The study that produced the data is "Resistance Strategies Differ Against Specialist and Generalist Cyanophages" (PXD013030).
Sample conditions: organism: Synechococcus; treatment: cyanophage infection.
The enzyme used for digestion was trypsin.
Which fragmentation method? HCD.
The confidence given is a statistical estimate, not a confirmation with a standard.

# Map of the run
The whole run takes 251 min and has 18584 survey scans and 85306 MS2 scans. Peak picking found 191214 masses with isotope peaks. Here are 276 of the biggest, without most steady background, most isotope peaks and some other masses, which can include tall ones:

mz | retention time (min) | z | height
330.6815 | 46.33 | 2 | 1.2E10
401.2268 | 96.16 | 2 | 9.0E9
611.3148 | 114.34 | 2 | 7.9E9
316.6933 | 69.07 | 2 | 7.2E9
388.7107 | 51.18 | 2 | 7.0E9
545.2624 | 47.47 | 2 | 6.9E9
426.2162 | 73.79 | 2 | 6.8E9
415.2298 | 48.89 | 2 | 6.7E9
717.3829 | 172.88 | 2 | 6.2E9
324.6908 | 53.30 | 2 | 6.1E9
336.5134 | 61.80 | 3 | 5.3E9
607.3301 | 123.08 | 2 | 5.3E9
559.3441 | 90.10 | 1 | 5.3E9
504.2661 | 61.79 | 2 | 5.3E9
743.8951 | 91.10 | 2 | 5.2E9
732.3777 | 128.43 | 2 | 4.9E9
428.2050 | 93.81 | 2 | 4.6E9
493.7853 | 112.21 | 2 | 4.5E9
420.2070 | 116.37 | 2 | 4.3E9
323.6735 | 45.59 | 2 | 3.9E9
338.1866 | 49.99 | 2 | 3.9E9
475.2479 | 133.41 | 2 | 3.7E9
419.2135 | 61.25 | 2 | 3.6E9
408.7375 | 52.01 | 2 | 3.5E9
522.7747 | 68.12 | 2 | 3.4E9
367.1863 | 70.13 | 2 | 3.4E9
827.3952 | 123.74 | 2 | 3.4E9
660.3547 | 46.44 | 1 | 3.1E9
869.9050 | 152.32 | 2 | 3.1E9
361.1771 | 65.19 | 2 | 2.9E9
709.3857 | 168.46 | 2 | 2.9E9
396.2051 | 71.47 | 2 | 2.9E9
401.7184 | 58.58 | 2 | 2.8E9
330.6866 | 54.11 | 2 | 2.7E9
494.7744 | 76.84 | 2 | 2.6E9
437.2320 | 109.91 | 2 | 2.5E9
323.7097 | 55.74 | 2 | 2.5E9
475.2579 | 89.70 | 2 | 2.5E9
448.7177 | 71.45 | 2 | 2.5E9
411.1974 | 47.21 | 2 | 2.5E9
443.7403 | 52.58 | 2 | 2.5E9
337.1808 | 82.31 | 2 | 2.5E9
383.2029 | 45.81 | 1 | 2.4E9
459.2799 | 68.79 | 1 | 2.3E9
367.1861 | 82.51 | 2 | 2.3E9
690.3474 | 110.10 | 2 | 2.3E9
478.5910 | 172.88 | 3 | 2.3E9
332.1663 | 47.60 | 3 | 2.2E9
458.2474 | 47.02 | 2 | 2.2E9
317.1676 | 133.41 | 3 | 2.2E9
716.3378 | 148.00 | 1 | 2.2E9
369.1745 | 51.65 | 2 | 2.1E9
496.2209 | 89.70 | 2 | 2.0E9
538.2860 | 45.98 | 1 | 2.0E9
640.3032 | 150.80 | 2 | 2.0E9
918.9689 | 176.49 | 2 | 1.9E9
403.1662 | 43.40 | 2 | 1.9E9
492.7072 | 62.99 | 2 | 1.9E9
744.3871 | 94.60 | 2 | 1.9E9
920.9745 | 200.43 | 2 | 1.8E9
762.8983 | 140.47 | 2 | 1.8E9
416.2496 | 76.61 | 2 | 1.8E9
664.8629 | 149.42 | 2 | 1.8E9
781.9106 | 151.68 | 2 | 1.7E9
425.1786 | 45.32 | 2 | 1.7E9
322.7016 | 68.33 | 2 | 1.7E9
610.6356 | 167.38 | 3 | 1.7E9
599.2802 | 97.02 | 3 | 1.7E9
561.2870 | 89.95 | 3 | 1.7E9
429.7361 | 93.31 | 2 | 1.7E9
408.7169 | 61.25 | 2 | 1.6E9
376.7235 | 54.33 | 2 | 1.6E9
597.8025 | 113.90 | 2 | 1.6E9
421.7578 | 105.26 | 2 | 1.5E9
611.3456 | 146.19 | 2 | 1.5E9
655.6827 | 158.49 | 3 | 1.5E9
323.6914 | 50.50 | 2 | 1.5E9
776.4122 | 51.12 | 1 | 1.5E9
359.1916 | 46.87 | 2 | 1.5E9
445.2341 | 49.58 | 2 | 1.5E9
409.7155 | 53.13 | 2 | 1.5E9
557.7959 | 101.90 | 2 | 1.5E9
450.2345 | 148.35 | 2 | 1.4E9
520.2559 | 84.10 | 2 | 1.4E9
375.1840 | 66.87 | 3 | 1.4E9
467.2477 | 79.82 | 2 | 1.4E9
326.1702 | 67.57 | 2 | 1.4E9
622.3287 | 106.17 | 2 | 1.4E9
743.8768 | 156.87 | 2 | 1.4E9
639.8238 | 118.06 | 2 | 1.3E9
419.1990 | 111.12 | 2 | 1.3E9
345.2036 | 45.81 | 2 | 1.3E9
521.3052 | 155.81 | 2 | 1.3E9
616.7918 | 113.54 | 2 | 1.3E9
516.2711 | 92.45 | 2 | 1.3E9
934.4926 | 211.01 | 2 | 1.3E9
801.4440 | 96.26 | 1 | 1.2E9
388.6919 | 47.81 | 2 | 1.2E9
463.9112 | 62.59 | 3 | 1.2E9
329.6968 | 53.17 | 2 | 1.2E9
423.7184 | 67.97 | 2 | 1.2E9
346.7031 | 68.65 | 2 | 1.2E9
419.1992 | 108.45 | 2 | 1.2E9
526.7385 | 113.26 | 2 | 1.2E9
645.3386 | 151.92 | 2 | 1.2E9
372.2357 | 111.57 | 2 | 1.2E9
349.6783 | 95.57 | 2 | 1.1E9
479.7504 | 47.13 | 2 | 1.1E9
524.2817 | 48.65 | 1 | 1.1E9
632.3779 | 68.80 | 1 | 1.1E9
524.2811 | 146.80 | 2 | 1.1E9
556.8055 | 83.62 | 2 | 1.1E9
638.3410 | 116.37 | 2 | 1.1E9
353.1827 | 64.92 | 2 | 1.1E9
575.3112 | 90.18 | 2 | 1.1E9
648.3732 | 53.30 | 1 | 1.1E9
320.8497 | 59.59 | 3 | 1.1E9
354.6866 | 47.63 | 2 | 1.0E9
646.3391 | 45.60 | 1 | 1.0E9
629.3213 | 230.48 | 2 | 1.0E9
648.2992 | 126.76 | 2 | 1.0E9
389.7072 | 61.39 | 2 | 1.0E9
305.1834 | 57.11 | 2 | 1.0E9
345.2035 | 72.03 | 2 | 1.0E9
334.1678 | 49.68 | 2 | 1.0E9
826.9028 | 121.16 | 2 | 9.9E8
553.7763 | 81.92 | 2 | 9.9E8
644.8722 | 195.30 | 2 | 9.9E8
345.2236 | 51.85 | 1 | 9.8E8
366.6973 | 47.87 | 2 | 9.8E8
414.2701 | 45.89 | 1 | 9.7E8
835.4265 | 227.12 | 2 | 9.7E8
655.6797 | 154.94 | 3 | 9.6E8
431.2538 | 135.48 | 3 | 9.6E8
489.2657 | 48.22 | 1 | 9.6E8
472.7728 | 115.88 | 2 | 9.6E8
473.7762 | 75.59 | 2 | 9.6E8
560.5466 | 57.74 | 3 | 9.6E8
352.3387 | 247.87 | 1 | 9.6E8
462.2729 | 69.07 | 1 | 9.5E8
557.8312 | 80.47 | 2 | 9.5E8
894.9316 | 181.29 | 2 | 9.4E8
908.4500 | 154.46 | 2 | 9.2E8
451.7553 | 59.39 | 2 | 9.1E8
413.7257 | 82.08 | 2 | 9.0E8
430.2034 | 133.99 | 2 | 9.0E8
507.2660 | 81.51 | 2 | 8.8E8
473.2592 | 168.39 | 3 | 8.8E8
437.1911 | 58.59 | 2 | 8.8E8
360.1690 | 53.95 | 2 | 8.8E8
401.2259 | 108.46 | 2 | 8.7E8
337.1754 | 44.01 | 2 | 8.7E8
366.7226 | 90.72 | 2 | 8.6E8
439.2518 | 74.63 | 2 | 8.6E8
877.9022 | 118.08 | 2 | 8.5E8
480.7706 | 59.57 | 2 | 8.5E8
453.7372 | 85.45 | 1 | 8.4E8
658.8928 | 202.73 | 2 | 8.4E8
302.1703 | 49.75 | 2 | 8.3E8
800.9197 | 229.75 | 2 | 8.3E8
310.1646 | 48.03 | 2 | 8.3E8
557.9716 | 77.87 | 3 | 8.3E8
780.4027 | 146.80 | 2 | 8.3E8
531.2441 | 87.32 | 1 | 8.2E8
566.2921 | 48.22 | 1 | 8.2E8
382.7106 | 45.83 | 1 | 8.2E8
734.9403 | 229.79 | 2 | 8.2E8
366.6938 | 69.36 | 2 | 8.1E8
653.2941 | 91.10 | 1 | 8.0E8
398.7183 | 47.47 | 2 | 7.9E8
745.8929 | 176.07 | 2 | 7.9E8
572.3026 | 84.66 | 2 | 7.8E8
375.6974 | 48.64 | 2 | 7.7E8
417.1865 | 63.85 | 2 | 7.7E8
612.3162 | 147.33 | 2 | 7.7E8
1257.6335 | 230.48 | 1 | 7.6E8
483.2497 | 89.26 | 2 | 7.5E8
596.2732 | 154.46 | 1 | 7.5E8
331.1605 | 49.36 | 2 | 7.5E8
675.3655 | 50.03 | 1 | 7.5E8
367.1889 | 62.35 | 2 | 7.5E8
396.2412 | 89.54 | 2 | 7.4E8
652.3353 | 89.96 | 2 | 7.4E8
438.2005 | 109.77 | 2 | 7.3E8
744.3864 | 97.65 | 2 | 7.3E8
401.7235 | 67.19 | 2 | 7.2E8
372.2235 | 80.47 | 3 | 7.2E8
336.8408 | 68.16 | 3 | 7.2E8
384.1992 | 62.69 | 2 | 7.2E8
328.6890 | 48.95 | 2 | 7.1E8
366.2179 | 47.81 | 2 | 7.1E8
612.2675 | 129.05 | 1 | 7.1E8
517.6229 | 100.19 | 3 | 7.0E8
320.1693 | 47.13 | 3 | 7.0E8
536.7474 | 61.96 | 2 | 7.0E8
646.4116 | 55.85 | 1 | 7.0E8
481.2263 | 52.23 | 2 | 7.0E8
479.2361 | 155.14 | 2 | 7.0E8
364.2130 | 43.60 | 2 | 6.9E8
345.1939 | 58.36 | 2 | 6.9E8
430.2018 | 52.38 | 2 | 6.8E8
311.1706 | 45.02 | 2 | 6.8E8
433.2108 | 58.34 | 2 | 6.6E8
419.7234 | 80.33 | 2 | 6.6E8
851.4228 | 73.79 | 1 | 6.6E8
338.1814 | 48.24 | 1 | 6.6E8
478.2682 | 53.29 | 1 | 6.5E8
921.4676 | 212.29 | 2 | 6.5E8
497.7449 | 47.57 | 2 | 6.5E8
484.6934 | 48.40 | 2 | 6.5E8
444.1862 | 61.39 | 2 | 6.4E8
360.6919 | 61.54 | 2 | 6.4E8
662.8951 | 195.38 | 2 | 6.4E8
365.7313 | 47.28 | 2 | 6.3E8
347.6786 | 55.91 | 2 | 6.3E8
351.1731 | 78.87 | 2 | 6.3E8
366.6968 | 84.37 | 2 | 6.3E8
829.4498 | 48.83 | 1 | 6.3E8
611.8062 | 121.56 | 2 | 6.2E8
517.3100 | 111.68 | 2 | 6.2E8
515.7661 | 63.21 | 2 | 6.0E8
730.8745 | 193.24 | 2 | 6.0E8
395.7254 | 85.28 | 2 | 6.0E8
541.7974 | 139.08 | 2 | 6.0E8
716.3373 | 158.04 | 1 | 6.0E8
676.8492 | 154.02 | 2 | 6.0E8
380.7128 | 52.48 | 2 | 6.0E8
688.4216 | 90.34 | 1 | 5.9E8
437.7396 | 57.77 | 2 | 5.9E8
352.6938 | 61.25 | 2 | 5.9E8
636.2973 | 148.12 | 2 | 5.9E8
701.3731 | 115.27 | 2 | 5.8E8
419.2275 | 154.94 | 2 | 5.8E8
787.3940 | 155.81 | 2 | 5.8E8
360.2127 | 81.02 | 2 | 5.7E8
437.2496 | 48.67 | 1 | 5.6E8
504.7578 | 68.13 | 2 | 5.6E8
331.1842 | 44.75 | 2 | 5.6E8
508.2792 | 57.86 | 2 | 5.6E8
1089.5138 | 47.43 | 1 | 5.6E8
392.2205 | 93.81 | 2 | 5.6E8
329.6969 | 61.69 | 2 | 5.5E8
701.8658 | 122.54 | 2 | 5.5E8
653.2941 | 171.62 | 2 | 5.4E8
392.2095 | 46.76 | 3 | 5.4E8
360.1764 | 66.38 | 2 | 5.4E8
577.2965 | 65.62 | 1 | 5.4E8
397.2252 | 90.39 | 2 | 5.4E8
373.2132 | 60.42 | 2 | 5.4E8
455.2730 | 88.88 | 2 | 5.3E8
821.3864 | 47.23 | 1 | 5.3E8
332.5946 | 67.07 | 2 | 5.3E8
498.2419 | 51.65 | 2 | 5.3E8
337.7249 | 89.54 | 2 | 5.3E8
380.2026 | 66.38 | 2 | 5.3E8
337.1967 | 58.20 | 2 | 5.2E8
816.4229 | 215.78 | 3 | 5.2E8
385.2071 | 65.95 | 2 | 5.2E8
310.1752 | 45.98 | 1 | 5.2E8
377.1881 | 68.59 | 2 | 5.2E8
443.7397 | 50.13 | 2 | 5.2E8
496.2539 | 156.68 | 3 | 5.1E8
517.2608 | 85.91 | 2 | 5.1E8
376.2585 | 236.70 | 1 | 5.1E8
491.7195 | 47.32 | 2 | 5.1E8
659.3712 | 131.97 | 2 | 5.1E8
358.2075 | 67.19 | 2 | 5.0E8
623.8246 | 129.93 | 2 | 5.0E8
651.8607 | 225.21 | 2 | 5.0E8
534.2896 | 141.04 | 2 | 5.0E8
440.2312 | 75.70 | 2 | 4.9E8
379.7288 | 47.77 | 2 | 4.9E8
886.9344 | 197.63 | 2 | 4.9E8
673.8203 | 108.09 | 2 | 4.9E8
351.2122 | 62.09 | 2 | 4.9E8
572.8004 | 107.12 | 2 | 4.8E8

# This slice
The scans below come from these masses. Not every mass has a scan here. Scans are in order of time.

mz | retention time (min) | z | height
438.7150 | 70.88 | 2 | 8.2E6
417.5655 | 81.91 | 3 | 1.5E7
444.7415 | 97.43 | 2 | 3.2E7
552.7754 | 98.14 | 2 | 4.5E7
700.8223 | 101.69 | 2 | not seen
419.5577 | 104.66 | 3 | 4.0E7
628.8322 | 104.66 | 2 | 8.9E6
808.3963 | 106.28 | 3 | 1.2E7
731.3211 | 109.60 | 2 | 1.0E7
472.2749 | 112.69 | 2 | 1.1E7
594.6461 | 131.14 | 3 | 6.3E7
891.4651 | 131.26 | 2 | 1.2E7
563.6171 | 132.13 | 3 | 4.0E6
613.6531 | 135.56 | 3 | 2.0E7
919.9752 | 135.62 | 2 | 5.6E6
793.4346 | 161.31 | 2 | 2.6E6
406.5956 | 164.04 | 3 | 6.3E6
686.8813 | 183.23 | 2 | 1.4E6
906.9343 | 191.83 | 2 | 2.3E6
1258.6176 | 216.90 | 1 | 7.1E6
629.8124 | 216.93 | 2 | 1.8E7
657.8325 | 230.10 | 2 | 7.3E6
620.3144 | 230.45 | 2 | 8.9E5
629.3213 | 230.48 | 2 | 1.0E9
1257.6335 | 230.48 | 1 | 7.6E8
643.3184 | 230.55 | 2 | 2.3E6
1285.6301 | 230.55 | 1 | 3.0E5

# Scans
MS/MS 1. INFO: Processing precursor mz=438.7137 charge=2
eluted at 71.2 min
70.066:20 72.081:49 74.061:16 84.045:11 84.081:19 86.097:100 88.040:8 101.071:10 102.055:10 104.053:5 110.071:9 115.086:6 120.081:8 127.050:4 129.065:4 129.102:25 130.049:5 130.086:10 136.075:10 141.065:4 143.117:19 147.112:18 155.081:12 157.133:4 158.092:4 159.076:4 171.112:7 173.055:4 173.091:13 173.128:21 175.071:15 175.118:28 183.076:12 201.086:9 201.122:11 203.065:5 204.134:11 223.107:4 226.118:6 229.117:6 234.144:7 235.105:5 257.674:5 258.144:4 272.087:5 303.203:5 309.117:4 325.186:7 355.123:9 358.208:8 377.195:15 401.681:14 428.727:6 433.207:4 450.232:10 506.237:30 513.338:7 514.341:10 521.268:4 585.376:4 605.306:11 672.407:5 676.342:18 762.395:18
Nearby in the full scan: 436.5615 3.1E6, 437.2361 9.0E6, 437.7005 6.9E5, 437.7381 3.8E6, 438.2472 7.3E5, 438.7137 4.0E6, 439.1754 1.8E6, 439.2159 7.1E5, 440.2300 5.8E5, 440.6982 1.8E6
Likeliest peptide: EAAVEAMR
Reliability: 0.99
Identified fragments: 175.12 = y1 | 377.20 = y3 | 506.24 = y4 | 605.31 = y5 | 676.34 = y6 | 201.09 = b2 | 158.09 = y1-NH3 | 183.08 = b2-H2O | 102.06 = a1 | 173.09 = a2 | 72.08 = V immonium | 84.05 = E-H2O immonium | 104.05 = M immonium

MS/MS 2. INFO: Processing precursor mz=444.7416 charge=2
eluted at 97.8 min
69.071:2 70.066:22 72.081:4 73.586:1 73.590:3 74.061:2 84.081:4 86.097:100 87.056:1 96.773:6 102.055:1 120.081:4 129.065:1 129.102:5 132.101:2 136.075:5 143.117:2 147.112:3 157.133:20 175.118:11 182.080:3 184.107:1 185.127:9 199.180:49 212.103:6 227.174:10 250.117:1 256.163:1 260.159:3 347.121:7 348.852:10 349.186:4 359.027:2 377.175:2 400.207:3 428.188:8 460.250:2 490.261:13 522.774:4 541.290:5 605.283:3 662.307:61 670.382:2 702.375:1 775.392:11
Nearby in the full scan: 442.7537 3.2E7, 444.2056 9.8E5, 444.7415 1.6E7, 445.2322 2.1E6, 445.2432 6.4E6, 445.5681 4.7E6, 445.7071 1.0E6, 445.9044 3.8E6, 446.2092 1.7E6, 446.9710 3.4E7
Likeliest peptide: IIGDLSDR
Reliability: 0.99
Identified fragments: 175.12 = y1 | 377.18 = y3 | 490.26 = y4 | 605.28 = y5 | 662.31 = y6 | 775.39 = y7 | 227.17 = b2 | 199.18 = a2 | 86.10 = L/I immonium

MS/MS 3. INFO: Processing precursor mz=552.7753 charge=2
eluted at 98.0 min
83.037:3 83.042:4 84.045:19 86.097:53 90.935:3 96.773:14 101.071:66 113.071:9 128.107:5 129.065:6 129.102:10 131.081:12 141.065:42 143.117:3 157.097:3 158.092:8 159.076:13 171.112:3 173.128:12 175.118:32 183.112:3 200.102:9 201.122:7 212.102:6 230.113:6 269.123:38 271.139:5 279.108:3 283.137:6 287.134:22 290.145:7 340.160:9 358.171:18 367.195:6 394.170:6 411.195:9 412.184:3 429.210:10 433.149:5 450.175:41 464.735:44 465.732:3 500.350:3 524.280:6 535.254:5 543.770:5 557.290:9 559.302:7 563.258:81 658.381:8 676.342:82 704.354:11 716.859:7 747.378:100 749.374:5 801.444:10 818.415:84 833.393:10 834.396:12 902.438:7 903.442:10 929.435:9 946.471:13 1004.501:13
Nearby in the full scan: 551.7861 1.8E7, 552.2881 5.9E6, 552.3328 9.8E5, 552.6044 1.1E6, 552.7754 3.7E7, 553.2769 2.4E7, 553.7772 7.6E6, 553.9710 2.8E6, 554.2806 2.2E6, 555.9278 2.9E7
Likeliest peptide: GTQAALLC[+57.0215]DR
Reliability: 0.99
Identified fragments: 175.12 = y1 | 290.15 = y2 | 450.18 = y3 | 563.26 = y4 | 676.34 = y5 | 747.38 = y6 | 818.42 = y7 | 946.47 = y8 | 159.08 = b2 | 287.13 = b3 | 358.17 = b4 | 429.21 = b5 | 158.09 = y1-NH3 | 433.15 = y3-NH3 | 464.74 = y8-H2O²⁺ | 141.07 = b2-H2O | 269.12 = b3-H2O | 340.16 = b4-H2O | 411.20 = b5-H2O | 412.18 = b5-NH3 | 524.28 = b6-H2O | 131.08 = a2 | 543.77 = p-H2O²⁺ | 200.10 = QA internal | 212.10 = TQ-H2O internal | 230.11 = TQ internal | 271.14 = QAA internal | 84.05 = Q-NH3 immonium | 86.10 = L/I immonium | 101.07 = Q immonium

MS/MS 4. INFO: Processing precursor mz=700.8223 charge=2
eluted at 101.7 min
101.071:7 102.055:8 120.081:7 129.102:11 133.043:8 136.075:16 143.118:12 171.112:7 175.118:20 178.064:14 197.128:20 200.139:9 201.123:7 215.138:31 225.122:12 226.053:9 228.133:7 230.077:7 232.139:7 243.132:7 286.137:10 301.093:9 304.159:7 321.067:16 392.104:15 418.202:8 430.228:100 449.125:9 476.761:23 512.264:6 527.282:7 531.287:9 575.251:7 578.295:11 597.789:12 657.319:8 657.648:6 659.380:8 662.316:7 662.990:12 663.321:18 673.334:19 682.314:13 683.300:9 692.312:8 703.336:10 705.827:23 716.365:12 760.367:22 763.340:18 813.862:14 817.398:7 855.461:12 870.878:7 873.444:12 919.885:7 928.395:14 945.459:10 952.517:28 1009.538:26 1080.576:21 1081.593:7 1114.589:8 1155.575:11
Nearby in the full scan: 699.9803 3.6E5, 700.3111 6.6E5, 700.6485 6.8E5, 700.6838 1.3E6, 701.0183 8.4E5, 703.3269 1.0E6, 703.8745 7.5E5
Likeliest peptide: C[+57.0215]C[+57.0215]AGPPNGIAVER
Reliability: 0.99
Identified fragments: 175.12 = y1 | 304.16 = y2 | 855.46 = y8 | 952.52 = y9 | 476.76 = y9²⁺ | 1009.54 = y10 | 1080.58 = y11 | 321.07 = b2 | 392.10 = b3 | 449.13 = b4 | 133.04 = a1 | 692.31 = p-NH3²⁺ | 102.06 = E immonium

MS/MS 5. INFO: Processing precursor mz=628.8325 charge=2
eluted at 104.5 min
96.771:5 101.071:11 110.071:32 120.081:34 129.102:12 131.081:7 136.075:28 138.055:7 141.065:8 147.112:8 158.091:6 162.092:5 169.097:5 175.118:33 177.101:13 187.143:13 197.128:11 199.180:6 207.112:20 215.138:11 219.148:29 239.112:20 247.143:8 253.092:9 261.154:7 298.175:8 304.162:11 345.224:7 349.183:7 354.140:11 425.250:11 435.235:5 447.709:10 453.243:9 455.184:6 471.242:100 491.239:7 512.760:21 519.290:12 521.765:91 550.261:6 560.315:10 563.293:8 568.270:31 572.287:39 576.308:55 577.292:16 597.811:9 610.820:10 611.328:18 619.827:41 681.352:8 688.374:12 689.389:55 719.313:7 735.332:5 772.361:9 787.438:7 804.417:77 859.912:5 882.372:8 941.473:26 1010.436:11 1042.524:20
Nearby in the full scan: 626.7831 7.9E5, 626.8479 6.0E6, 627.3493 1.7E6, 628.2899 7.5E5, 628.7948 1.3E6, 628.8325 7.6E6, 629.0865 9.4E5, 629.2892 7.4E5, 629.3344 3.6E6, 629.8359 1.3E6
Likeliest peptide: LTTHDLGGLSSR
Reliability: 0.99
Identified fragments: 175.12 = y1 | 349.18 = y3 | 519.29 = y5 | 576.31 = y6 | 689.39 = y7 | 804.42 = y8 | 941.47 = y9 | 471.24 = y9²⁺ | 1042.52 = y10 | 521.77 = y10²⁺ | 572.29 = y11²⁺ | 215.14 = b2 | 453.24 = b4 | 568.27 = b5 | 681.35 = b6 | 158.09 = y1-NH3 | 512.76 = y10-H2O²⁺ | 197.13 = b2-H2O | 298.18 = b3-H2O | 435.24 = b4-H2O | 550.26 = b5-H2O | 187.14 = a2 | 425.25 = a4 | 619.83 = p-H2O²⁺ | 239.11 = TH internal | 253.09 = HD internal | 354.14 = THD internal | 455.18 = TTHD internal | 110.07 = H immonium

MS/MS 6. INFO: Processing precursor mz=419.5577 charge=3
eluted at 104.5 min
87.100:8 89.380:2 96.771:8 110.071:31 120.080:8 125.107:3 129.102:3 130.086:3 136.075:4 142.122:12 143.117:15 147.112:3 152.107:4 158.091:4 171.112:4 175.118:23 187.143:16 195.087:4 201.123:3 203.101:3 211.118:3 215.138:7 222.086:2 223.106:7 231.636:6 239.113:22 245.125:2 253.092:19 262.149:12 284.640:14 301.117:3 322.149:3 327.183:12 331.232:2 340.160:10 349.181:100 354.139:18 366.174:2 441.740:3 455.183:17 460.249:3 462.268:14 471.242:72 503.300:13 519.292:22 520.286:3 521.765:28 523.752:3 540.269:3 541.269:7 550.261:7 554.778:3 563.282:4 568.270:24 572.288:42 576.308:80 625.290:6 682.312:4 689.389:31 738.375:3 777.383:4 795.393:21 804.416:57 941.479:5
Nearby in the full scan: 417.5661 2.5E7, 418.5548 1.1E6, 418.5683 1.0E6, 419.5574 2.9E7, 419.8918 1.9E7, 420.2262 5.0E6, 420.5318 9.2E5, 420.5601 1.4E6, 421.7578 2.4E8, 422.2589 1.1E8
The same neutral mass as scan 5, at another charge and at about the same time. Shared peaks include scan 5's y5, y6, y7, y8, y9, y9²⁺, y10²⁺ and y11²⁺.
Likeliest peptide: LTTHDLGGLSSR
Reliability: 0.99
Identified fragments: 175.12 = y1 | 262.15 = y2 | 349.18 = y3 | 462.27 = y4 | 231.64 = y4²⁺ | 519.29 = y5 | 576.31 = y6 | 689.39 = y7 | 804.42 = y8 | 941.48 = y9 | 471.24 = y9²⁺ | 521.77 = y10²⁺ | 572.29 = y11²⁺ | 215.14 = b2 | 568.27 = b5 | 284.64 = b5²⁺ | 738.38 = b7 | 795.39 = b8 | 158.09 = y1-NH3 | 245.13 = y2-NH3 | 563.28 = y11-H2O²⁺ | 550.26 = b5-H2O | 777.38 = b8-H2O | 187.14 = a2 | 143.12 = LG-CO internal | 171.11 = LG internal | 201.12 = LS internal | 203.10 = TT internal | 211.12 = TH-CO internal | 239.11 = TH internal | 253.09 = HD internal | 322.15 = TTH-H2O internal | 340.16 = TTH internal | 354.14 = THD internal | 366.17 = HDL internal | 455.18 = TTHD internal | 110.07 = H immonium

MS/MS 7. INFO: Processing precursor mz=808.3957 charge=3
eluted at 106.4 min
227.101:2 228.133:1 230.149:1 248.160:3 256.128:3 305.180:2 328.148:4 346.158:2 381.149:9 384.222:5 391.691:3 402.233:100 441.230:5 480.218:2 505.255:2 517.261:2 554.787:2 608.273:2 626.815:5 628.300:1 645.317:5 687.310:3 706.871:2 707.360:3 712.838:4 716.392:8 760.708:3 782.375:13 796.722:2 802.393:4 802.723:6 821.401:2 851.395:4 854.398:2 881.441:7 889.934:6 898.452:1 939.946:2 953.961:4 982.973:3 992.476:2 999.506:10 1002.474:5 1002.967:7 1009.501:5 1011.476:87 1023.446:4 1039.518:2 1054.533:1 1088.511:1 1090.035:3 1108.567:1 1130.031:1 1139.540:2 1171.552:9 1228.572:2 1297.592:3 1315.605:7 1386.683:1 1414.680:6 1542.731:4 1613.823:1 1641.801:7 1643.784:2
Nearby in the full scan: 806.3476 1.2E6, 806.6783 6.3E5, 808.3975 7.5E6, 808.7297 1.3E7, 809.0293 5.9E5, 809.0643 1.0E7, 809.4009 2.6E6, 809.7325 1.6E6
Likeliest peptide: [+42.0106]-TTTLTRPADGDGSVQVHQDPGTK
Reliability: 0.99
Identified fragments: 248.16 = y2 | 305.18 = y3 | 402.23 = y4 | 517.26 = y5 | 645.32 = y6 | 782.38 = y7 | 391.69 = y7²⁺ | 881.44 = y8 | 441.23 = y8²⁺ | 1009.50 = y9 | 505.26 = y9²⁺ | 1108.57 = y10 | 554.79 = y10²⁺ | 626.82 = y12²⁺ | 712.84 = y14²⁺ | 854.40 = y17²⁺ | 982.97 = y19²⁺ | 1039.52 = y20²⁺ | 1090.04 = y21²⁺ | 760.71 = y22³⁺ | 346.16 = b3 | 716.39 = b6 | 999.51 = b9 | 1171.55 = b11 | 1228.57 = b12 | 1315.61 = b13 | 1414.68 = b14 | 1542.73 = b15 | 1641.80 = b16 | 821.40 = b16²⁺ | 889.93 = b17²⁺ | 953.96 = b18²⁺ | 1011.48 = b19²⁺ | 1088.51 = b21²⁺ | 230.15 = y2-H2O | 384.22 = y4-H2O | 992.48 = y9-NH3 | 227.10 = b2-H2O | 328.15 = b3-H2O | 1297.59 = b13-H2O | 1002.47 = b19-H2O²⁺ | 1002.97 = b19-NH3²⁺ | 1130.03 = b22-H2O²⁺ | 1386.68 = a14 | 802.39 = p-H2O³⁺ | 802.72 = p-NH3³⁺ | 228.13 = VQ internal | 256.13 = PGT internal | 381.15 = HQD internal | 480.22 = VHQD internal

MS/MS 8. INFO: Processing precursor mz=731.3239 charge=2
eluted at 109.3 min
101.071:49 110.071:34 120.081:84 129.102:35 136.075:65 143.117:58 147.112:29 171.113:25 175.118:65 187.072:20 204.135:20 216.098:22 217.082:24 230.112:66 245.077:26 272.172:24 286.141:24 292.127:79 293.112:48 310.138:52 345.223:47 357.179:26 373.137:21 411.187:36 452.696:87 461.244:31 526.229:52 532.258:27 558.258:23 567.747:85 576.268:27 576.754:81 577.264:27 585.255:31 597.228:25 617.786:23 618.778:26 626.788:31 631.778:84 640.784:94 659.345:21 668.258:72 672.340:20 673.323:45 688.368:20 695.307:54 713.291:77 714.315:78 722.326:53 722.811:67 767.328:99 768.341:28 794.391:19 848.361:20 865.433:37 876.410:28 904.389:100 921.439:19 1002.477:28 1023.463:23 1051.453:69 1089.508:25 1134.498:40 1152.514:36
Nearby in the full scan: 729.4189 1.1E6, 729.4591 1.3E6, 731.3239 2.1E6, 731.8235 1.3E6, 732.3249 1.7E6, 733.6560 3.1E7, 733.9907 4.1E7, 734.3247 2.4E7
Likeliest peptide: DEQSHAVHFTQY
Reliability: 0.99
Identified fragments: 310.14 = y2 | 411.19 = y3 | 558.26 = y4 | 695.31 = y5 | 794.39 = y6 | 865.43 = y7 | 1002.48 = y8 | 1089.51 = y9 | 245.08 = b2 | 373.14 = b3 | 597.23 = b5 | 668.26 = b6 | 767.33 = b7 | 904.39 = b8 | 452.70 = b8²⁺ | 1051.45 = b9 | 526.23 = b9²⁺ | 1152.51 = b10 | 576.75 = b10²⁺ | 640.78 = b11²⁺ | 292.13 = y2-H2O | 293.11 = y2-NH3 | 1134.50 = b10-H2O | 567.75 = b10-H2O²⁺ | 631.78 = b11-H2O²⁺ | 217.08 = a2 | 1023.46 = a9 | 722.33 = p-H2O²⁺ | 722.81 = p-NH3²⁺ | 143.12 = AV-CO internal | 171.11 = AV internal | 216.10 = QS internal | 230.11 = TQ internal | 101.07 = Q immonium | 110.07 = H immonium | 120.08 = F immonium | 136.08 = Y immonium

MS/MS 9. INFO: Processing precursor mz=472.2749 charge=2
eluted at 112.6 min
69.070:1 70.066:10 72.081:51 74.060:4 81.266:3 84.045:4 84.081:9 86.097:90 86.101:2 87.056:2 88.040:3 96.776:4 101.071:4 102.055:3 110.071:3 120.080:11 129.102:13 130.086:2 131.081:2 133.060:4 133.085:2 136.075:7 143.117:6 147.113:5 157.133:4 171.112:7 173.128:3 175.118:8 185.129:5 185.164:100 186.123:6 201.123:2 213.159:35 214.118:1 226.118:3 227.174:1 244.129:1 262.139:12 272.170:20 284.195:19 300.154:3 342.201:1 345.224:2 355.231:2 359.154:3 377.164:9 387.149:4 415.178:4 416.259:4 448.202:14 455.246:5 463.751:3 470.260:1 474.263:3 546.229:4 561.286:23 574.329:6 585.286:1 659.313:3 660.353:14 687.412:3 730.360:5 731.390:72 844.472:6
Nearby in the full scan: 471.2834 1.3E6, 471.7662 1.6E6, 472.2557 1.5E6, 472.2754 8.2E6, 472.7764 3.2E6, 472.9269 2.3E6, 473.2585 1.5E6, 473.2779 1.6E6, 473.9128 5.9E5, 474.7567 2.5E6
Likeliest peptide: VIAVLADDK
Reliability: 0.99
Identified fragments: 147.11 = y1 | 262.14 = y2 | 377.16 = y3 | 448.20 = y4 | 561.29 = y5 | 660.35 = y6 | 731.39 = y7 | 844.47 = y8 | 213.16 = b2 | 284.20 = b3 | 129.10 = y1-H2O | 130.09 = y1-NH3 | 244.13 = y2-H2O | 359.15 = y3-H2O | 185.16 = a2 | 143.12 = AV-CO internal | 157.13 = IA-CO internal | 171.11 = AV internal | 185.13 = IA internal | 300.15 = LAD internal | 355.23 = AVLA internal | 415.18 = LADD internal | 72.08 = V immonium | 84.08 = K-NH3 immonium | 86.10 = L/I immonium | 88.04 = D immonium
Probably co-isolated: KEQC[+57.0215]LALGTQLR, charge 3, m/z 472.92; its peaks: 175.12 = y1 | 416.26 = y3 | 546.23 = b4 | 574.33 = y5 | 659.31 = b5 | 687.41 = y6

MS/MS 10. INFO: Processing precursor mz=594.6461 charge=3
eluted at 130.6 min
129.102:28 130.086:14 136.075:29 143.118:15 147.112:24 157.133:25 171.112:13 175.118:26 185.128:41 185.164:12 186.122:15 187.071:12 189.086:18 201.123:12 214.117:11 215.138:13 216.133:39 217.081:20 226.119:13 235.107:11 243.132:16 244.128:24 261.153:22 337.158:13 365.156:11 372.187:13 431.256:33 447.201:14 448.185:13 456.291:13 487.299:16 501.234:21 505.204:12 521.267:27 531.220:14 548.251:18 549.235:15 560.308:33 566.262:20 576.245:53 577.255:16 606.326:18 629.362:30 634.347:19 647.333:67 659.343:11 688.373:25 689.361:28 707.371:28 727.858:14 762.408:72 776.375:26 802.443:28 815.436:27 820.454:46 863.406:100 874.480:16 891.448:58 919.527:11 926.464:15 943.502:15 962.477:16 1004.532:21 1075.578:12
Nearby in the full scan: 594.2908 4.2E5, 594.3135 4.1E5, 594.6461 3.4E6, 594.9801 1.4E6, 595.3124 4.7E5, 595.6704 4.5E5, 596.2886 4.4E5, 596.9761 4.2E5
Likeliest peptide: ASYK[+57.0215]VTLVSESEGLNK
Reliability: 0.35
Other contenders: [+57.0215]-ASYKVTLVSESEGLNK [0.35]
Identified fragments, assuming the first: 147.11 = y1 | 261.15 = y2 | 431.26 = y4 | 216.13 = y4²⁺ | 560.31 = y5 | 647.33 = y6 | 776.38 = y7 | 863.41 = y8 | 962.48 = y9 | 606.33 = b5 | 707.37 = b6 | 820.45 = b7 | 919.53 = b8 | 129.10 = y1-H2O | 130.09 = y1-NH3 | 244.13 = y2-NH3 | 689.36 = b6-H2O | 802.44 = b7-H2O | 136.08 = Y immonium

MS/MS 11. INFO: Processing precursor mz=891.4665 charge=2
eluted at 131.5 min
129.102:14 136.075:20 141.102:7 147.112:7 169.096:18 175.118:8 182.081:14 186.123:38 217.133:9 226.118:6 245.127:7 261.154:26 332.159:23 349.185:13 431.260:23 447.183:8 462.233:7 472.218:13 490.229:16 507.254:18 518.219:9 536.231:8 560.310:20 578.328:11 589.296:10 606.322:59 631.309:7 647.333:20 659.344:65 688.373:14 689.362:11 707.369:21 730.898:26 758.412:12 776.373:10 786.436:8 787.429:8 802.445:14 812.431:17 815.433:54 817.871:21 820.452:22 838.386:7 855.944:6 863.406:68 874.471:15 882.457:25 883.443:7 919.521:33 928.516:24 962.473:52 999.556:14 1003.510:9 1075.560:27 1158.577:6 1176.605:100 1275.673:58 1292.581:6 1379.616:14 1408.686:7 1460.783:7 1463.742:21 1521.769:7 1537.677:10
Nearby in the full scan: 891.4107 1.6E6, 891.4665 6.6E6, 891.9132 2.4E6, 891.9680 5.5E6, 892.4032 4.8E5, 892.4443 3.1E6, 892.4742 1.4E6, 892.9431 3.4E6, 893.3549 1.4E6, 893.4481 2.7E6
Likeliest peptide: ASYK[+57.0215]VTLVSESEGLNK
Reliability: 0.90
Identified fragments: 147.11 = y1 | 261.15 = y2 | 431.26 = y4 | 647.33 = y6 | 776.37 = y7 | 863.41 = y8 | 962.47 = y9 | 1075.56 = y10 | 1176.61 = y11 | 1275.67 = y12 | 1460.78 = y13 | 730.90 = y13²⁺ | 812.43 = y14²⁺ | 855.94 = y15²⁺ | 507.25 = b4 | 606.32 = b5 | 707.37 = b6 | 820.45 = b7 | 919.52 = b8 | 1408.69 = b13 | 1521.77 = b14 | 129.10 = y1-H2O | 490.23 = b4-NH3 | 589.30 = b5-NH3 | 689.36 = b6-H2O | 802.45 = b7-H2O | 578.33 = a5 | 882.46 = p-H2O²⁺ | 349.19 = YK[+57.0215] internal | 136.08 = Y immonium

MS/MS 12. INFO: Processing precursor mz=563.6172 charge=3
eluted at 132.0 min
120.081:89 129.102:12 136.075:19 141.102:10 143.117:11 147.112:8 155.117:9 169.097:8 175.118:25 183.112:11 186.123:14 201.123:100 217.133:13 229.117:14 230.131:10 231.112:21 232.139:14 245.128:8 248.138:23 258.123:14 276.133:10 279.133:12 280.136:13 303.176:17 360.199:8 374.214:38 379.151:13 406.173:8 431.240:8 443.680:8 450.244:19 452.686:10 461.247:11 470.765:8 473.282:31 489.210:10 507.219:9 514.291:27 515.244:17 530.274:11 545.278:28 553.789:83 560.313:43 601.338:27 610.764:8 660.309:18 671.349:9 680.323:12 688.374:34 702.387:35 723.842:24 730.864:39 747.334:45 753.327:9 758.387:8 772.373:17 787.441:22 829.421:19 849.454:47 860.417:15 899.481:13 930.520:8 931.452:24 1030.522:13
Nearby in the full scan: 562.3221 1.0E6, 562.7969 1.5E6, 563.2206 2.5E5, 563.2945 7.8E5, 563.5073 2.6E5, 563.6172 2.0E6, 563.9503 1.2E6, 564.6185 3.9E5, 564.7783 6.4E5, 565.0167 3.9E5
Likeliest peptide: DLGGMK[+57.0215]VAISDNAQGR
Reliability: 0.60
Other contenders: DLGGM[+57.0215]KVAISDNAQGR [0.10]
Identified fragments, assuming the first: 175.12 = y1 | 232.14 = y2 | 360.20 = y3 | 431.24 = y4 | 545.28 = y5 | 660.31 = y6 | 747.33 = y7 | 860.42 = y8 | 931.45 = y9 | 1030.52 = y10 | 730.86 = y14²⁺ | 229.12 = b2 | 758.39 = b7 | 829.42 = b8 | 201.12 = a2

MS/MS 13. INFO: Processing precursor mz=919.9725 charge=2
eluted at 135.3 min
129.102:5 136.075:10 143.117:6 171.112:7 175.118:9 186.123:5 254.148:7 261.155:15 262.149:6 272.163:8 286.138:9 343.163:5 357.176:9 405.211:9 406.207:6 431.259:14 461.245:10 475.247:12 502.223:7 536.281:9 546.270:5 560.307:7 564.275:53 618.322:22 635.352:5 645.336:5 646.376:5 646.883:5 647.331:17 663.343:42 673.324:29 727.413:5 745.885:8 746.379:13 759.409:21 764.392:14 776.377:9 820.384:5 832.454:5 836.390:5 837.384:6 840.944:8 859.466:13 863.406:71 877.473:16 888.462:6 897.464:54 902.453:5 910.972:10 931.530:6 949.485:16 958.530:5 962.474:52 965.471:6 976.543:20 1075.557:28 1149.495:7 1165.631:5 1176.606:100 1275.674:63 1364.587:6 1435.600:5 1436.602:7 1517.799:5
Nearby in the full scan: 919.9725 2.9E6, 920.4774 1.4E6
Compared with scan 11, this peptide measures about 57.01 Da heavier. Shared peaks include scan 11's y4, y6, y7, y8, y9, y10, y11 and y12. Shifted by that mass: that scan's b4 to 564.28, b5 to 663.34, b6 to 764.39, b7 to 877.47, b8 to 976.54.
Likeliest peptide: ASYK[+114.0317]VTLVSESEGLNK
Reliability: 0.90
Identified fragments: 261.16 = y2 | 431.26 = y4 | 560.31 = y5 | 647.33 = y6 | 776.38 = y7 | 863.41 = y8 | 962.47 = y9 | 1075.56 = y10 | 1176.61 = y11 | 1275.67 = y12 | 1517.80 = y13 | 759.41 = y13²⁺ | 840.94 = y14²⁺ | 564.28 = b4 | 663.34 = b5 | 764.39 = b6 | 877.47 = b7 | 976.54 = b8 | 129.10 = y1-H2O | 645.34 = b5-H2O | 746.38 = b6-H2O | 859.47 = b7-H2O | 958.53 = b8-H2O | 910.97 = p-H2O²⁺ | 143.12 = GL-CO internal | 171.11 = GL internal | 136.08 = Y immonium

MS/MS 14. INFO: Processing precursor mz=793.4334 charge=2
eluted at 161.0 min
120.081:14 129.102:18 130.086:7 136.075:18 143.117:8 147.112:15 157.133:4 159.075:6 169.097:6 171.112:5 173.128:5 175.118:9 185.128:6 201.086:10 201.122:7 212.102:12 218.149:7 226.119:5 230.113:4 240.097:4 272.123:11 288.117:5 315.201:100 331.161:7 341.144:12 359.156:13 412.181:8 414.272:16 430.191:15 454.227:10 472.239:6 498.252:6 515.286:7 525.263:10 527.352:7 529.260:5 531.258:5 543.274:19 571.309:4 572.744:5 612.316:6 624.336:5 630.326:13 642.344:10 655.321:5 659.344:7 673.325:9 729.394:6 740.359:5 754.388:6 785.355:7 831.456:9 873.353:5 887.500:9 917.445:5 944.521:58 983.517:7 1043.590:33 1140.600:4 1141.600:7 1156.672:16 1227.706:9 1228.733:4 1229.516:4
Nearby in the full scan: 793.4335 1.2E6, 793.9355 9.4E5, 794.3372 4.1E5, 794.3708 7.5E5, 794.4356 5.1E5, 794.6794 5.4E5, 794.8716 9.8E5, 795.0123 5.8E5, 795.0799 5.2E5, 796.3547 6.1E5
Likeliest peptide: ASAEALVGC[+57.0215]TVLVPAK
Reliability: 0.99
Identified fragments: 147.11 = y1 | 218.15 = y2 | 315.20 = y3 | 414.27 = y4 | 527.35 = y5 | 887.50 = y8 | 944.52 = y9 | 1043.59 = y10 | 1156.67 = y11 | 1227.71 = y12 | 159.08 = b2 | 230.11 = b3 | 359.16 = b4 | 430.19 = b5 | 543.27 = b6 | 642.34 = b7 | 129.10 = y1-H2O | 130.09 = y1-NH3 | 201.12 = y2-NH3 | 212.10 = b3-H2O | 341.14 = b4-H2O | 412.18 = b5-H2O | 525.26 = b6-H2O | 624.34 = b7-H2O | 331.16 = a4 | 157.13 = AL-CO internal | 169.10 = PA internal | 185.13 = AL internal | 201.09 = AE internal | 272.12 = AEA internal | 288.12 = SAE internal

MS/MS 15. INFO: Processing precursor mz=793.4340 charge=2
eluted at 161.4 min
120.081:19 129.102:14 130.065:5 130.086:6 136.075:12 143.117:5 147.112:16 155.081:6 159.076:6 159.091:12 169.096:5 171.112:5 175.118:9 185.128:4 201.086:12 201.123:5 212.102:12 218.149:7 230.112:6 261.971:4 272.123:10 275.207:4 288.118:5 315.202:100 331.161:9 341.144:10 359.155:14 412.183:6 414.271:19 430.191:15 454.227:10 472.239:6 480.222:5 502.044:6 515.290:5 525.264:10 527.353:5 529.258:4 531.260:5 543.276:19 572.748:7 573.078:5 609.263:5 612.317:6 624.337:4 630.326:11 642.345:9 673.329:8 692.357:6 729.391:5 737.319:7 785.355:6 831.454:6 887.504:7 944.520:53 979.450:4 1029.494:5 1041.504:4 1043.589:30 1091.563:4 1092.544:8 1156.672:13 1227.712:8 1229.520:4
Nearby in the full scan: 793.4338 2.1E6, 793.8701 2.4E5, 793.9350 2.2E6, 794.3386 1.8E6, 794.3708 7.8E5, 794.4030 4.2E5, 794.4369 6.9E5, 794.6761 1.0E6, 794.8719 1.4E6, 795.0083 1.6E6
The same precursor as scan 14 and at about the same time. Shared peaks include that scan's y3, y4, y5, y8, y9, y10, y11 and y12.
Likeliest peptide: ASAEALVGC[+57.0215]TVLVPAK
Reliability: 0.99
Identified fragments: 147.11 = y1 | 218.15 = y2 | 315.20 = y3 | 414.27 = y4 | 527.35 = y5 | 887.50 = y8 | 944.52 = y9 | 1043.59 = y10 | 1156.67 = y11 | 1227.71 = y12 | 159.08 = b2 | 230.11 = b3 | 359.16 = b4 | 430.19 = b5 | 543.28 = b6 | 642.35 = b7 | 129.10 = y1-H2O | 130.09 = y1-NH3 | 201.12 = y2-NH3 | 212.10 = b3-H2O | 341.14 = b4-H2O | 412.18 = b5-H2O | 525.26 = b6-H2O | 624.34 = b7-H2O | 1041.50 = b11-H2O | 331.16 = a4 | 169.10 = PA internal | 185.13 = AL internal | 201.09 = AE internal | 272.12 = AEA internal | 288.12 = SAE internal

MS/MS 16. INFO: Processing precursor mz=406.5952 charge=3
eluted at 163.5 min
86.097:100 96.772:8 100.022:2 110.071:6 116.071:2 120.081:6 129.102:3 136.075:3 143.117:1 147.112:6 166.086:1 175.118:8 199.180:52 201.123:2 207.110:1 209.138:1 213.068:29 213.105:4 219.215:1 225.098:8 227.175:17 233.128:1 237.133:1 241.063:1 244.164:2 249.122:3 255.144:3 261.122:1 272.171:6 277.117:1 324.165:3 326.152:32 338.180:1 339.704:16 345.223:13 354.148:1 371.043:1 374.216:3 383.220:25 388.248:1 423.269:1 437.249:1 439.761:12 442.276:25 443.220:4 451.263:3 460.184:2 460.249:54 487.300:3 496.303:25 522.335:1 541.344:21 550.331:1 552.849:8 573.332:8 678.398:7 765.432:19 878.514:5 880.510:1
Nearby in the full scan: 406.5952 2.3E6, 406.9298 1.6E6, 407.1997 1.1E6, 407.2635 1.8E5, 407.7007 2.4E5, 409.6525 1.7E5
Likeliest peptide: LILLYEGKIR
Reliability: 0.80
Identified fragments: 175.12 = y1 | 765.43 = y6 | 383.22 = y6²⁺ | 878.51 = y7 | 439.76 = y7²⁺ | 496.30 = y8²⁺ | 552.85 = y9²⁺ | 227.18 = b2 | 522.34 = b9²⁺ | 374.22 = y6-H2O²⁺ | 487.30 = y8-H2O²⁺ | 199.18 = a2 | 86.10 = L/I immonium | 136.08 = Y immonium

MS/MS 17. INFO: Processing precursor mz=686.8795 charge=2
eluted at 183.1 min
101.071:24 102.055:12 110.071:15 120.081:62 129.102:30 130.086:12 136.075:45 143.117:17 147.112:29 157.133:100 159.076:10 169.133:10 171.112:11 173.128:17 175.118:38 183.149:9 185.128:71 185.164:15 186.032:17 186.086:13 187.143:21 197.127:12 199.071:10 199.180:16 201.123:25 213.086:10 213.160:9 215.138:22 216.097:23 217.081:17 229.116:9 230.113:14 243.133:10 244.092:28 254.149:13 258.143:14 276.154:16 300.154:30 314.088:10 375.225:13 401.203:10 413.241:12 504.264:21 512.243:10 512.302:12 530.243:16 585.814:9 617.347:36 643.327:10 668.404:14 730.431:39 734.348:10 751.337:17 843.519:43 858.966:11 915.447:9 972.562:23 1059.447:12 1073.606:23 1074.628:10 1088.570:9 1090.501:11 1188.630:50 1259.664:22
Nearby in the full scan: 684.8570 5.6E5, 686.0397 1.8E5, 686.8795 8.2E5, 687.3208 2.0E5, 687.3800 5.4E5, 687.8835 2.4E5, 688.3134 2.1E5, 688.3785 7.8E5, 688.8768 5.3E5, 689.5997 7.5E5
Likeliest peptide: LADTELILEVEK
Reliability: 0.99
Identified fragments: 147.11 = y1 | 276.15 = y2 | 375.23 = y3 | 504.26 = y4 | 617.35 = y5 | 730.43 = y6 | 843.52 = y7 | 972.56 = y8 | 1073.61 = y9 | 1188.63 = y10 | 1259.66 = y11 | 185.13 = b2 | 300.15 = b3 | 401.20 = b4 | 530.24 = b5 | 643.33 = b6 | 129.10 = y1-H2O | 130.09 = y1-NH3 | 258.14 = y2-H2O | 585.81 = y10-H2O²⁺ | 157.13 = a2 | 199.07 = DT-H2O internal | 201.12 = EV-CO internal | 215.14 = EL-CO internal | 217.08 = DT internal | 229.12 = EV internal | 243.13 = EL internal | 102.06 = E immonium

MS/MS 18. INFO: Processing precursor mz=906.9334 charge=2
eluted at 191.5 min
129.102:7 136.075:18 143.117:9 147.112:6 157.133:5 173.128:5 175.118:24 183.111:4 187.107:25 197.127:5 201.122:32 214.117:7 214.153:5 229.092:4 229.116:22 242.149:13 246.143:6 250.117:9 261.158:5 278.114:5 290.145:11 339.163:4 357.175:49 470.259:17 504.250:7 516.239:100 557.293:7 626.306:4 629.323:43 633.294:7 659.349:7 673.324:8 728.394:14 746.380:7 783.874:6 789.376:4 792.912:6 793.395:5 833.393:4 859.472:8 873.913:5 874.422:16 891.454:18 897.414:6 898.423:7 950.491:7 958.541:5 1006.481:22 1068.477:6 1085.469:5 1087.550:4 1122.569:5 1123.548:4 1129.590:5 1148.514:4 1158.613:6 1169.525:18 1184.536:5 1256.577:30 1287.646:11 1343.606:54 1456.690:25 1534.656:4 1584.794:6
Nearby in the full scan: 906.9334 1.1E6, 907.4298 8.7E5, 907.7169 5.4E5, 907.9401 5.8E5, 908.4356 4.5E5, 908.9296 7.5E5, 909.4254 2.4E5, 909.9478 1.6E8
Likeliest peptide: DLQLSSYDYVLPEDR
Reliability: 0.99
Identified fragments: 175.12 = y1 | 290.15 = y2 | 516.24 = y4 | 629.32 = y5 | 728.39 = y6 | 891.45 = y7 | 1006.48 = y8 | 1256.58 = y10 | 1343.61 = y11 | 1456.69 = y12 | 229.12 = b2 | 357.18 = b3 | 470.26 = b4 | 557.29 = b5 | 1085.47 = b9 | 1184.54 = b10 | 874.42 = y7-NH3 | 783.87 = y13-H2O²⁺ | 339.16 = b3-H2O | 626.31 = b6-H2O | 789.38 = b7-H2O | 201.12 = a2 | 898.42 = p-NH3²⁺ | 214.15 = LQ-CO internal | 242.15 = LQ internal | 136.08 = Y immonium

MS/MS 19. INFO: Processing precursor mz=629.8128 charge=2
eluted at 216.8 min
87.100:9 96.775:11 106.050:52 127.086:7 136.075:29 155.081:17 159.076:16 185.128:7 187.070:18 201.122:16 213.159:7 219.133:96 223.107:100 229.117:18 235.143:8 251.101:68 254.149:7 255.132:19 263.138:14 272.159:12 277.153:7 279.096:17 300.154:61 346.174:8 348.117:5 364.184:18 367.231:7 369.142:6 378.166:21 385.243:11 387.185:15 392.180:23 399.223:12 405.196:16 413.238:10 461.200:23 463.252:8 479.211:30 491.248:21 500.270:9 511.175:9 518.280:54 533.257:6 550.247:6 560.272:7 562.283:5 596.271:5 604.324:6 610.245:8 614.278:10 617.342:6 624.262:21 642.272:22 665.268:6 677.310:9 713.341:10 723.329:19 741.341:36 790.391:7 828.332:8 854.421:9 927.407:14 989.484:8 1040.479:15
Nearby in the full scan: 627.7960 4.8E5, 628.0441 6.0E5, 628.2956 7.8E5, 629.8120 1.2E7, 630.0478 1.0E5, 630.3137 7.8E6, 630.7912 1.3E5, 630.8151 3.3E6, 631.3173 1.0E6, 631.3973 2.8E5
Likeliest peptide: SYLDYVIN[+0.9840]ALS
Reliability: 0.99
Identified fragments: 106.05 = y1 | 219.13 = y2 | 405.20 = y4 | 518.28 = y5 | 617.34 = y6 | 251.10 = b2 | 364.18 = b3 | 479.21 = b4 | 642.27 = b5 | 741.34 = b6 | 854.42 = b7 | 1040.48 = b9 | 201.12 = y2-H2O | 272.16 = y3-H2O | 387.19 = y4-H2O | 500.27 = y5-H2O | 346.17 = b3-H2O | 461.20 = b4-H2O | 624.26 = b5-H2O | 723.33 = b6-H2O | 223.11 = a2 | 614.28 = a5 | 713.34 = a6 | 159.08 = N[+0.9840]A-CO internal | 185.13 = AL internal | 187.07 = N[+0.9840]A internal | 213.16 = VI internal | 229.12 = LD internal | 235.14 = YV-CO internal | 263.14 = YV internal | 277.15 = YL internal | 279.10 = DY internal | 300.15 = IN[+0.9840]A internal | 378.17 = DYV internal | 392.18 = YLD internal | 399.22 = VIN[+0.9840]A internal | 413.24 = IN[+0.9840]AL internal | 491.25 = LDYV internal | 136.08 = Y immonium

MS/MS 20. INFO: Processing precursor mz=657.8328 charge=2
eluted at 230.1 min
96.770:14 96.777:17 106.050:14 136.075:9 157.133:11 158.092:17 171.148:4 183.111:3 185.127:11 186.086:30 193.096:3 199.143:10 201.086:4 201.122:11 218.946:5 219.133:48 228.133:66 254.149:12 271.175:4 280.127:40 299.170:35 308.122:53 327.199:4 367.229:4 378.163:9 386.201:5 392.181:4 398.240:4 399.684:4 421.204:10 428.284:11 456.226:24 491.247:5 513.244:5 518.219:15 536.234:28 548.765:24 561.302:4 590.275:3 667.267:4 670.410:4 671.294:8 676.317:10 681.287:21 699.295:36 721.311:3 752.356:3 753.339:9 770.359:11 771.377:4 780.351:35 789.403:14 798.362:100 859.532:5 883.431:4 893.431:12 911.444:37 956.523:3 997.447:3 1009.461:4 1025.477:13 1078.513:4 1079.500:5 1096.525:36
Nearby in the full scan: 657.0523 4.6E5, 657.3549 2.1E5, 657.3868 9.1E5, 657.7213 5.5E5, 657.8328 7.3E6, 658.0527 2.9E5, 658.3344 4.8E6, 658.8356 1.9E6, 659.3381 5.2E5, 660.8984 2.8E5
Likeliest peptide: [+57.0215]-SYLDYVINALS
Reliability: 0.45
Identified fragments: 106.05 = y1 | 219.13 = y2 | 308.12 = b2 | 421.20 = b3 | 536.23 = b4 | 699.30 = b5 | 798.36 = b6 | 911.44 = b7 | 1096.53 = b9 | 201.12 = y2-H2O | 386.20 = y4-H2O | 518.22 = b4-H2O | 681.29 = b5-H2O | 780.35 = b6-H2O | 893.43 = b7-H2O | 1078.51 = b9-H2O | 1079.50 = b9-NH3 | 280.13 = a2 | 157.13 = AL-CO internal | 158.09 = NA-CO internal | 185.13 = AL internal | 186.09 = NA internal | 228.13 = IN internal | 299.17 = INA internal | 327.20 = VIN internal | 378.16 = DYV internal | 392.18 = YLD internal | 398.24 = VINA internal | 491.25 = LDYV internal | 136.08 = Y immonium

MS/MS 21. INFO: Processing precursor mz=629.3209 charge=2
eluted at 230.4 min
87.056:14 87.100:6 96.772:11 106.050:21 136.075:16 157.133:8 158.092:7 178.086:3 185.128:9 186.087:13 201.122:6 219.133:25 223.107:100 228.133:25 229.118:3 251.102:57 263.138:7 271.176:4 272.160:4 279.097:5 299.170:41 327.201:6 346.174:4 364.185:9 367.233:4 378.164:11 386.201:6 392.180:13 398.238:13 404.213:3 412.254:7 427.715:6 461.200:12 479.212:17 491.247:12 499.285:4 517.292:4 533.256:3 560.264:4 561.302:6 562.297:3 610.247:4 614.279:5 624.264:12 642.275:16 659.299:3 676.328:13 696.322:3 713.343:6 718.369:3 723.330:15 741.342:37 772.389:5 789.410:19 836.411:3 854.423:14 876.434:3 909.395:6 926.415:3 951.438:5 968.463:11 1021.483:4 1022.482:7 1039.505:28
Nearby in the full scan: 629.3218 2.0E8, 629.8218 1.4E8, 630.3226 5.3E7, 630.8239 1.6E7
Against scan 19, the neutral mass is about 0.98 Da lighter. Shared peaks include that scan's b2, b3, b4, b5, b6, b7, y1 and y2. Moved by the same mass: scan 19's b9 to 1039.51, y4 to 404.21, y5 to 517.29.
Likeliest peptide: SYLDYVINALS
Reliability: 0.99
Identified fragments: 106.05 = y1 | 219.13 = y2 | 404.21 = y4 | 517.29 = y5 | 251.10 = b2 | 364.19 = b3 | 479.21 = b4 | 642.28 = b5 | 741.34 = b6 | 854.42 = b7 | 968.46 = b8 | 1039.51 = b9 | 201.12 = y2-H2O | 272.16 = y3-H2O | 386.20 = y4-H2O | 499.29 = y5-H2O | 876.43 = y8-H2O | 346.17 = b3-H2O | 461.20 = b4-H2O | 624.26 = b5-H2O | 723.33 = b6-H2O | 836.41 = b7-H2O | 951.44 = b8-NH3 | 1022.48 = b9-NH3 | 223.11 = a2 | 614.28 = a5 | 713.34 = a6 | 157.13 = AL-CO internal | 158.09 = NA-CO internal | 185.13 = AL internal | 186.09 = NA internal | 228.13 = IN internal | 229.12 = LD internal | 263.14 = YV internal | 279.10 = DY internal | 299.17 = INA internal | 327.20 = VIN internal | 378.16 = DYV internal | 392.18 = YLD internal | 398.24 = VINA internal | 412.25 = INAL internal | 491.25 = LDYV internal | 87.06 = N immonium | 136.08 = Y immonium

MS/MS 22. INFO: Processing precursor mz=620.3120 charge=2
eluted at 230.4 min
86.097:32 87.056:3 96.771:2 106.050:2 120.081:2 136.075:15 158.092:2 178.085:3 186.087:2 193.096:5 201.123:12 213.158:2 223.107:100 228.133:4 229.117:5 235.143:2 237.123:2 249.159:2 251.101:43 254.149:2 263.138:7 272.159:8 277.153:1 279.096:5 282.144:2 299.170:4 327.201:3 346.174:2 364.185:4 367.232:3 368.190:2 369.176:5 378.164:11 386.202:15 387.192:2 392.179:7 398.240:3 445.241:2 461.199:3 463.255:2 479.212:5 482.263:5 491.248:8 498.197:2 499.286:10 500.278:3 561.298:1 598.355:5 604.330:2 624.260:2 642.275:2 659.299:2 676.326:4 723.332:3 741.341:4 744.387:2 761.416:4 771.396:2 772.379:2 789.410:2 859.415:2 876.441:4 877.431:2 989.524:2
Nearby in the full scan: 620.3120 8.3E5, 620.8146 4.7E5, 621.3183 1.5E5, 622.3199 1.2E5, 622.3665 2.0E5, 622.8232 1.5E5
Compared with scan 21, the neutral mass is about 18.02 Da lighter. Recurring here: that scan's b2, b3, b4, b5 and b6. Moved by the same mass: scan 21's y4 to 386.20, y5 to 499.29.
Likeliest peptide: SYLDYVINALS[-18.0106]
Reliability: 0.80
Identified fragments: 201.12 = y2 | 272.16 = y3 | 386.20 = y4 | 499.29 = y5 | 598.36 = y6 | 761.42 = y7 | 876.44 = y8 | 989.52 = y9 | 251.10 = b2 | 364.19 = b3 | 479.21 = b4 | 642.28 = b5 | 741.34 = b6 | 254.15 = y3-H2O | 368.19 = y4-H2O | 369.18 = y4-NH3 | 482.26 = y5-NH3 | 744.39 = y7-NH3 | 859.42 = y8-NH3 | 346.17 = b3-H2O | 461.20 = b4-H2O | 624.26 = b5-H2O | 723.33 = b6-H2O | 223.11 = a2 | 158.09 = NA-CO internal | 186.09 = NA internal | 213.16 = VI internal | 228.13 = IN internal | 229.12 = LD internal | 235.14 = YV-CO internal | 249.16 = YL-CO internal | 263.14 = YV internal | 277.15 = YL internal | 279.10 = DY internal | 299.17 = INA internal | 327.20 = VIN internal | 378.16 = DYV internal | 392.18 = YLD internal | 398.24 = VINA internal | 491.25 = LDYV internal | 86.10 = L/I immonium | 87.06 = N immonium | 136.08 = Y immonium

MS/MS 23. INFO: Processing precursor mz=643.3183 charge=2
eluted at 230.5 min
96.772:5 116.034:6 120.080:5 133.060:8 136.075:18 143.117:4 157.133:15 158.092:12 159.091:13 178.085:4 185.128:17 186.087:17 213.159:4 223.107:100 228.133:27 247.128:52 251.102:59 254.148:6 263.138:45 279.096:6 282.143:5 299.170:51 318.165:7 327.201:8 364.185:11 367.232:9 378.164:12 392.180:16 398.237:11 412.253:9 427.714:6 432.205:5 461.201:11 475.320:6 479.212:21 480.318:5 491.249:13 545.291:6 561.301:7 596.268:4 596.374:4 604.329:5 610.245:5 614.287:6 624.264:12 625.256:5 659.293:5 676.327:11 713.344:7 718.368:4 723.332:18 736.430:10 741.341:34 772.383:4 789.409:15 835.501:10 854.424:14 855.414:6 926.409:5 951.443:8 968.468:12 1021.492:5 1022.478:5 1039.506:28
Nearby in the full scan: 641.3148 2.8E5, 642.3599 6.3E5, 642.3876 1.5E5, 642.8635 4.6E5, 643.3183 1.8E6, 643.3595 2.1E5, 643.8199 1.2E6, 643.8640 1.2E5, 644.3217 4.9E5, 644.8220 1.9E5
Against scan 21, this peptide measures about 27.99 Da heavier. Recurring here: scan 21's b2, b3, b4, b6, b7, b8 and b9. Moved by the same mass: that scan's y2 to 247.13, y4 to 432.21, y5 to 545.29.
Likeliest peptide: SYLDYVINALS[+27.9949]
Reliability: 0.90
Identified fragments: 247.13 = y2 | 318.17 = y3 | 432.21 = y4 | 545.29 = y5 | 251.10 = b2 | 364.19 = b3 | 479.21 = b4 | 741.34 = b6 | 854.42 = b7 | 968.47 = b8 | 1039.51 = b9 | 116.03 = y1-H2O | 789.41 = y7-H2O | 461.20 = b4-H2O | 624.26 = b5-H2O | 723.33 = b6-H2O | 951.44 = b8-NH3 | 1021.49 = b9-H2O | 1022.48 = b9-NH3 | 223.11 = a2 | 713.34 = a6 | 157.13 = AL-CO internal | 158.09 = NA-CO internal | 185.13 = AL internal | 186.09 = NA internal | 213.16 = VI internal | 228.13 = IN internal | 263.14 = YV internal | 279.10 = DY internal | 299.17 = INA internal | 327.20 = VIN internal | 378.16 = DYV internal | 392.18 = YLD internal | 398.24 = VINA internal | 412.25 = INAL internal | 491.25 = LDYV internal | 136.08 = Y immonium

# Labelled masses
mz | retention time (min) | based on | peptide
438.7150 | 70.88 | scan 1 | EAAVEAMR
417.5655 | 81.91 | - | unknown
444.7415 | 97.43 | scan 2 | IIGDLSDR
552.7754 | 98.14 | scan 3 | GTQAALLC[+57.0215]DR
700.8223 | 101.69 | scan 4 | C[+57.0215]C[+57.0215]AGPPNGIAVER
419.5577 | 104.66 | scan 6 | LTTHDLGGLSSR
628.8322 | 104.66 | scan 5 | LTTHDLGGLSSR
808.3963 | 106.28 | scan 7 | [+42.0106]-TTTLTRPADGDGSVQVHQDPGTK
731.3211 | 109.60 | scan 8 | DEQSHAVHFTQY
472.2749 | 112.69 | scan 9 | VIAVLADDK
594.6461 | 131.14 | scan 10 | ASYK[+57.0215]VTLVSESEGLNK (only a guess)
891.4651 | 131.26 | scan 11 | ASYK[+57.0215]VTLVSESEGLNK
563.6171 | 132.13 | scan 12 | DLGGMK[+57.0215]VAISDNAQGR (uncertain)
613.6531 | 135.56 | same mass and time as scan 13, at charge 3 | ASYK[+114.0317]VTLVSESEGLNK
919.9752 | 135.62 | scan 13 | ASYK[+114.0317]VTLVSESEGLNK
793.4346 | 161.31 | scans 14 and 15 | ASAEALVGC[+57.0215]TVLVPAK
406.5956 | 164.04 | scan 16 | LILLYEGKIR (uncertain)
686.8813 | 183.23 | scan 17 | LADTELILEVEK
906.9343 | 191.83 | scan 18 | DLQLSSYDYVLPEDR
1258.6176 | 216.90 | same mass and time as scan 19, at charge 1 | SYLDYVIN[+0.9840]ALS
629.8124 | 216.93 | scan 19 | SYLDYVIN[+0.9840]ALS
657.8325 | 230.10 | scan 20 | [+57.0215]-SYLDYVINALS (only a guess)
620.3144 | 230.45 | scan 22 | SYLDYVINALS[-18.0106] (uncertain)
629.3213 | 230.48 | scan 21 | SYLDYVINALS
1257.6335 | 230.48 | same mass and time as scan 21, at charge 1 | SYLDYVINALS
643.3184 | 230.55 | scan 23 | SYLDYVINALS[+27.9949]
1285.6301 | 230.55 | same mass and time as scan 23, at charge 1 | SYLDYVINALS[+27.9949]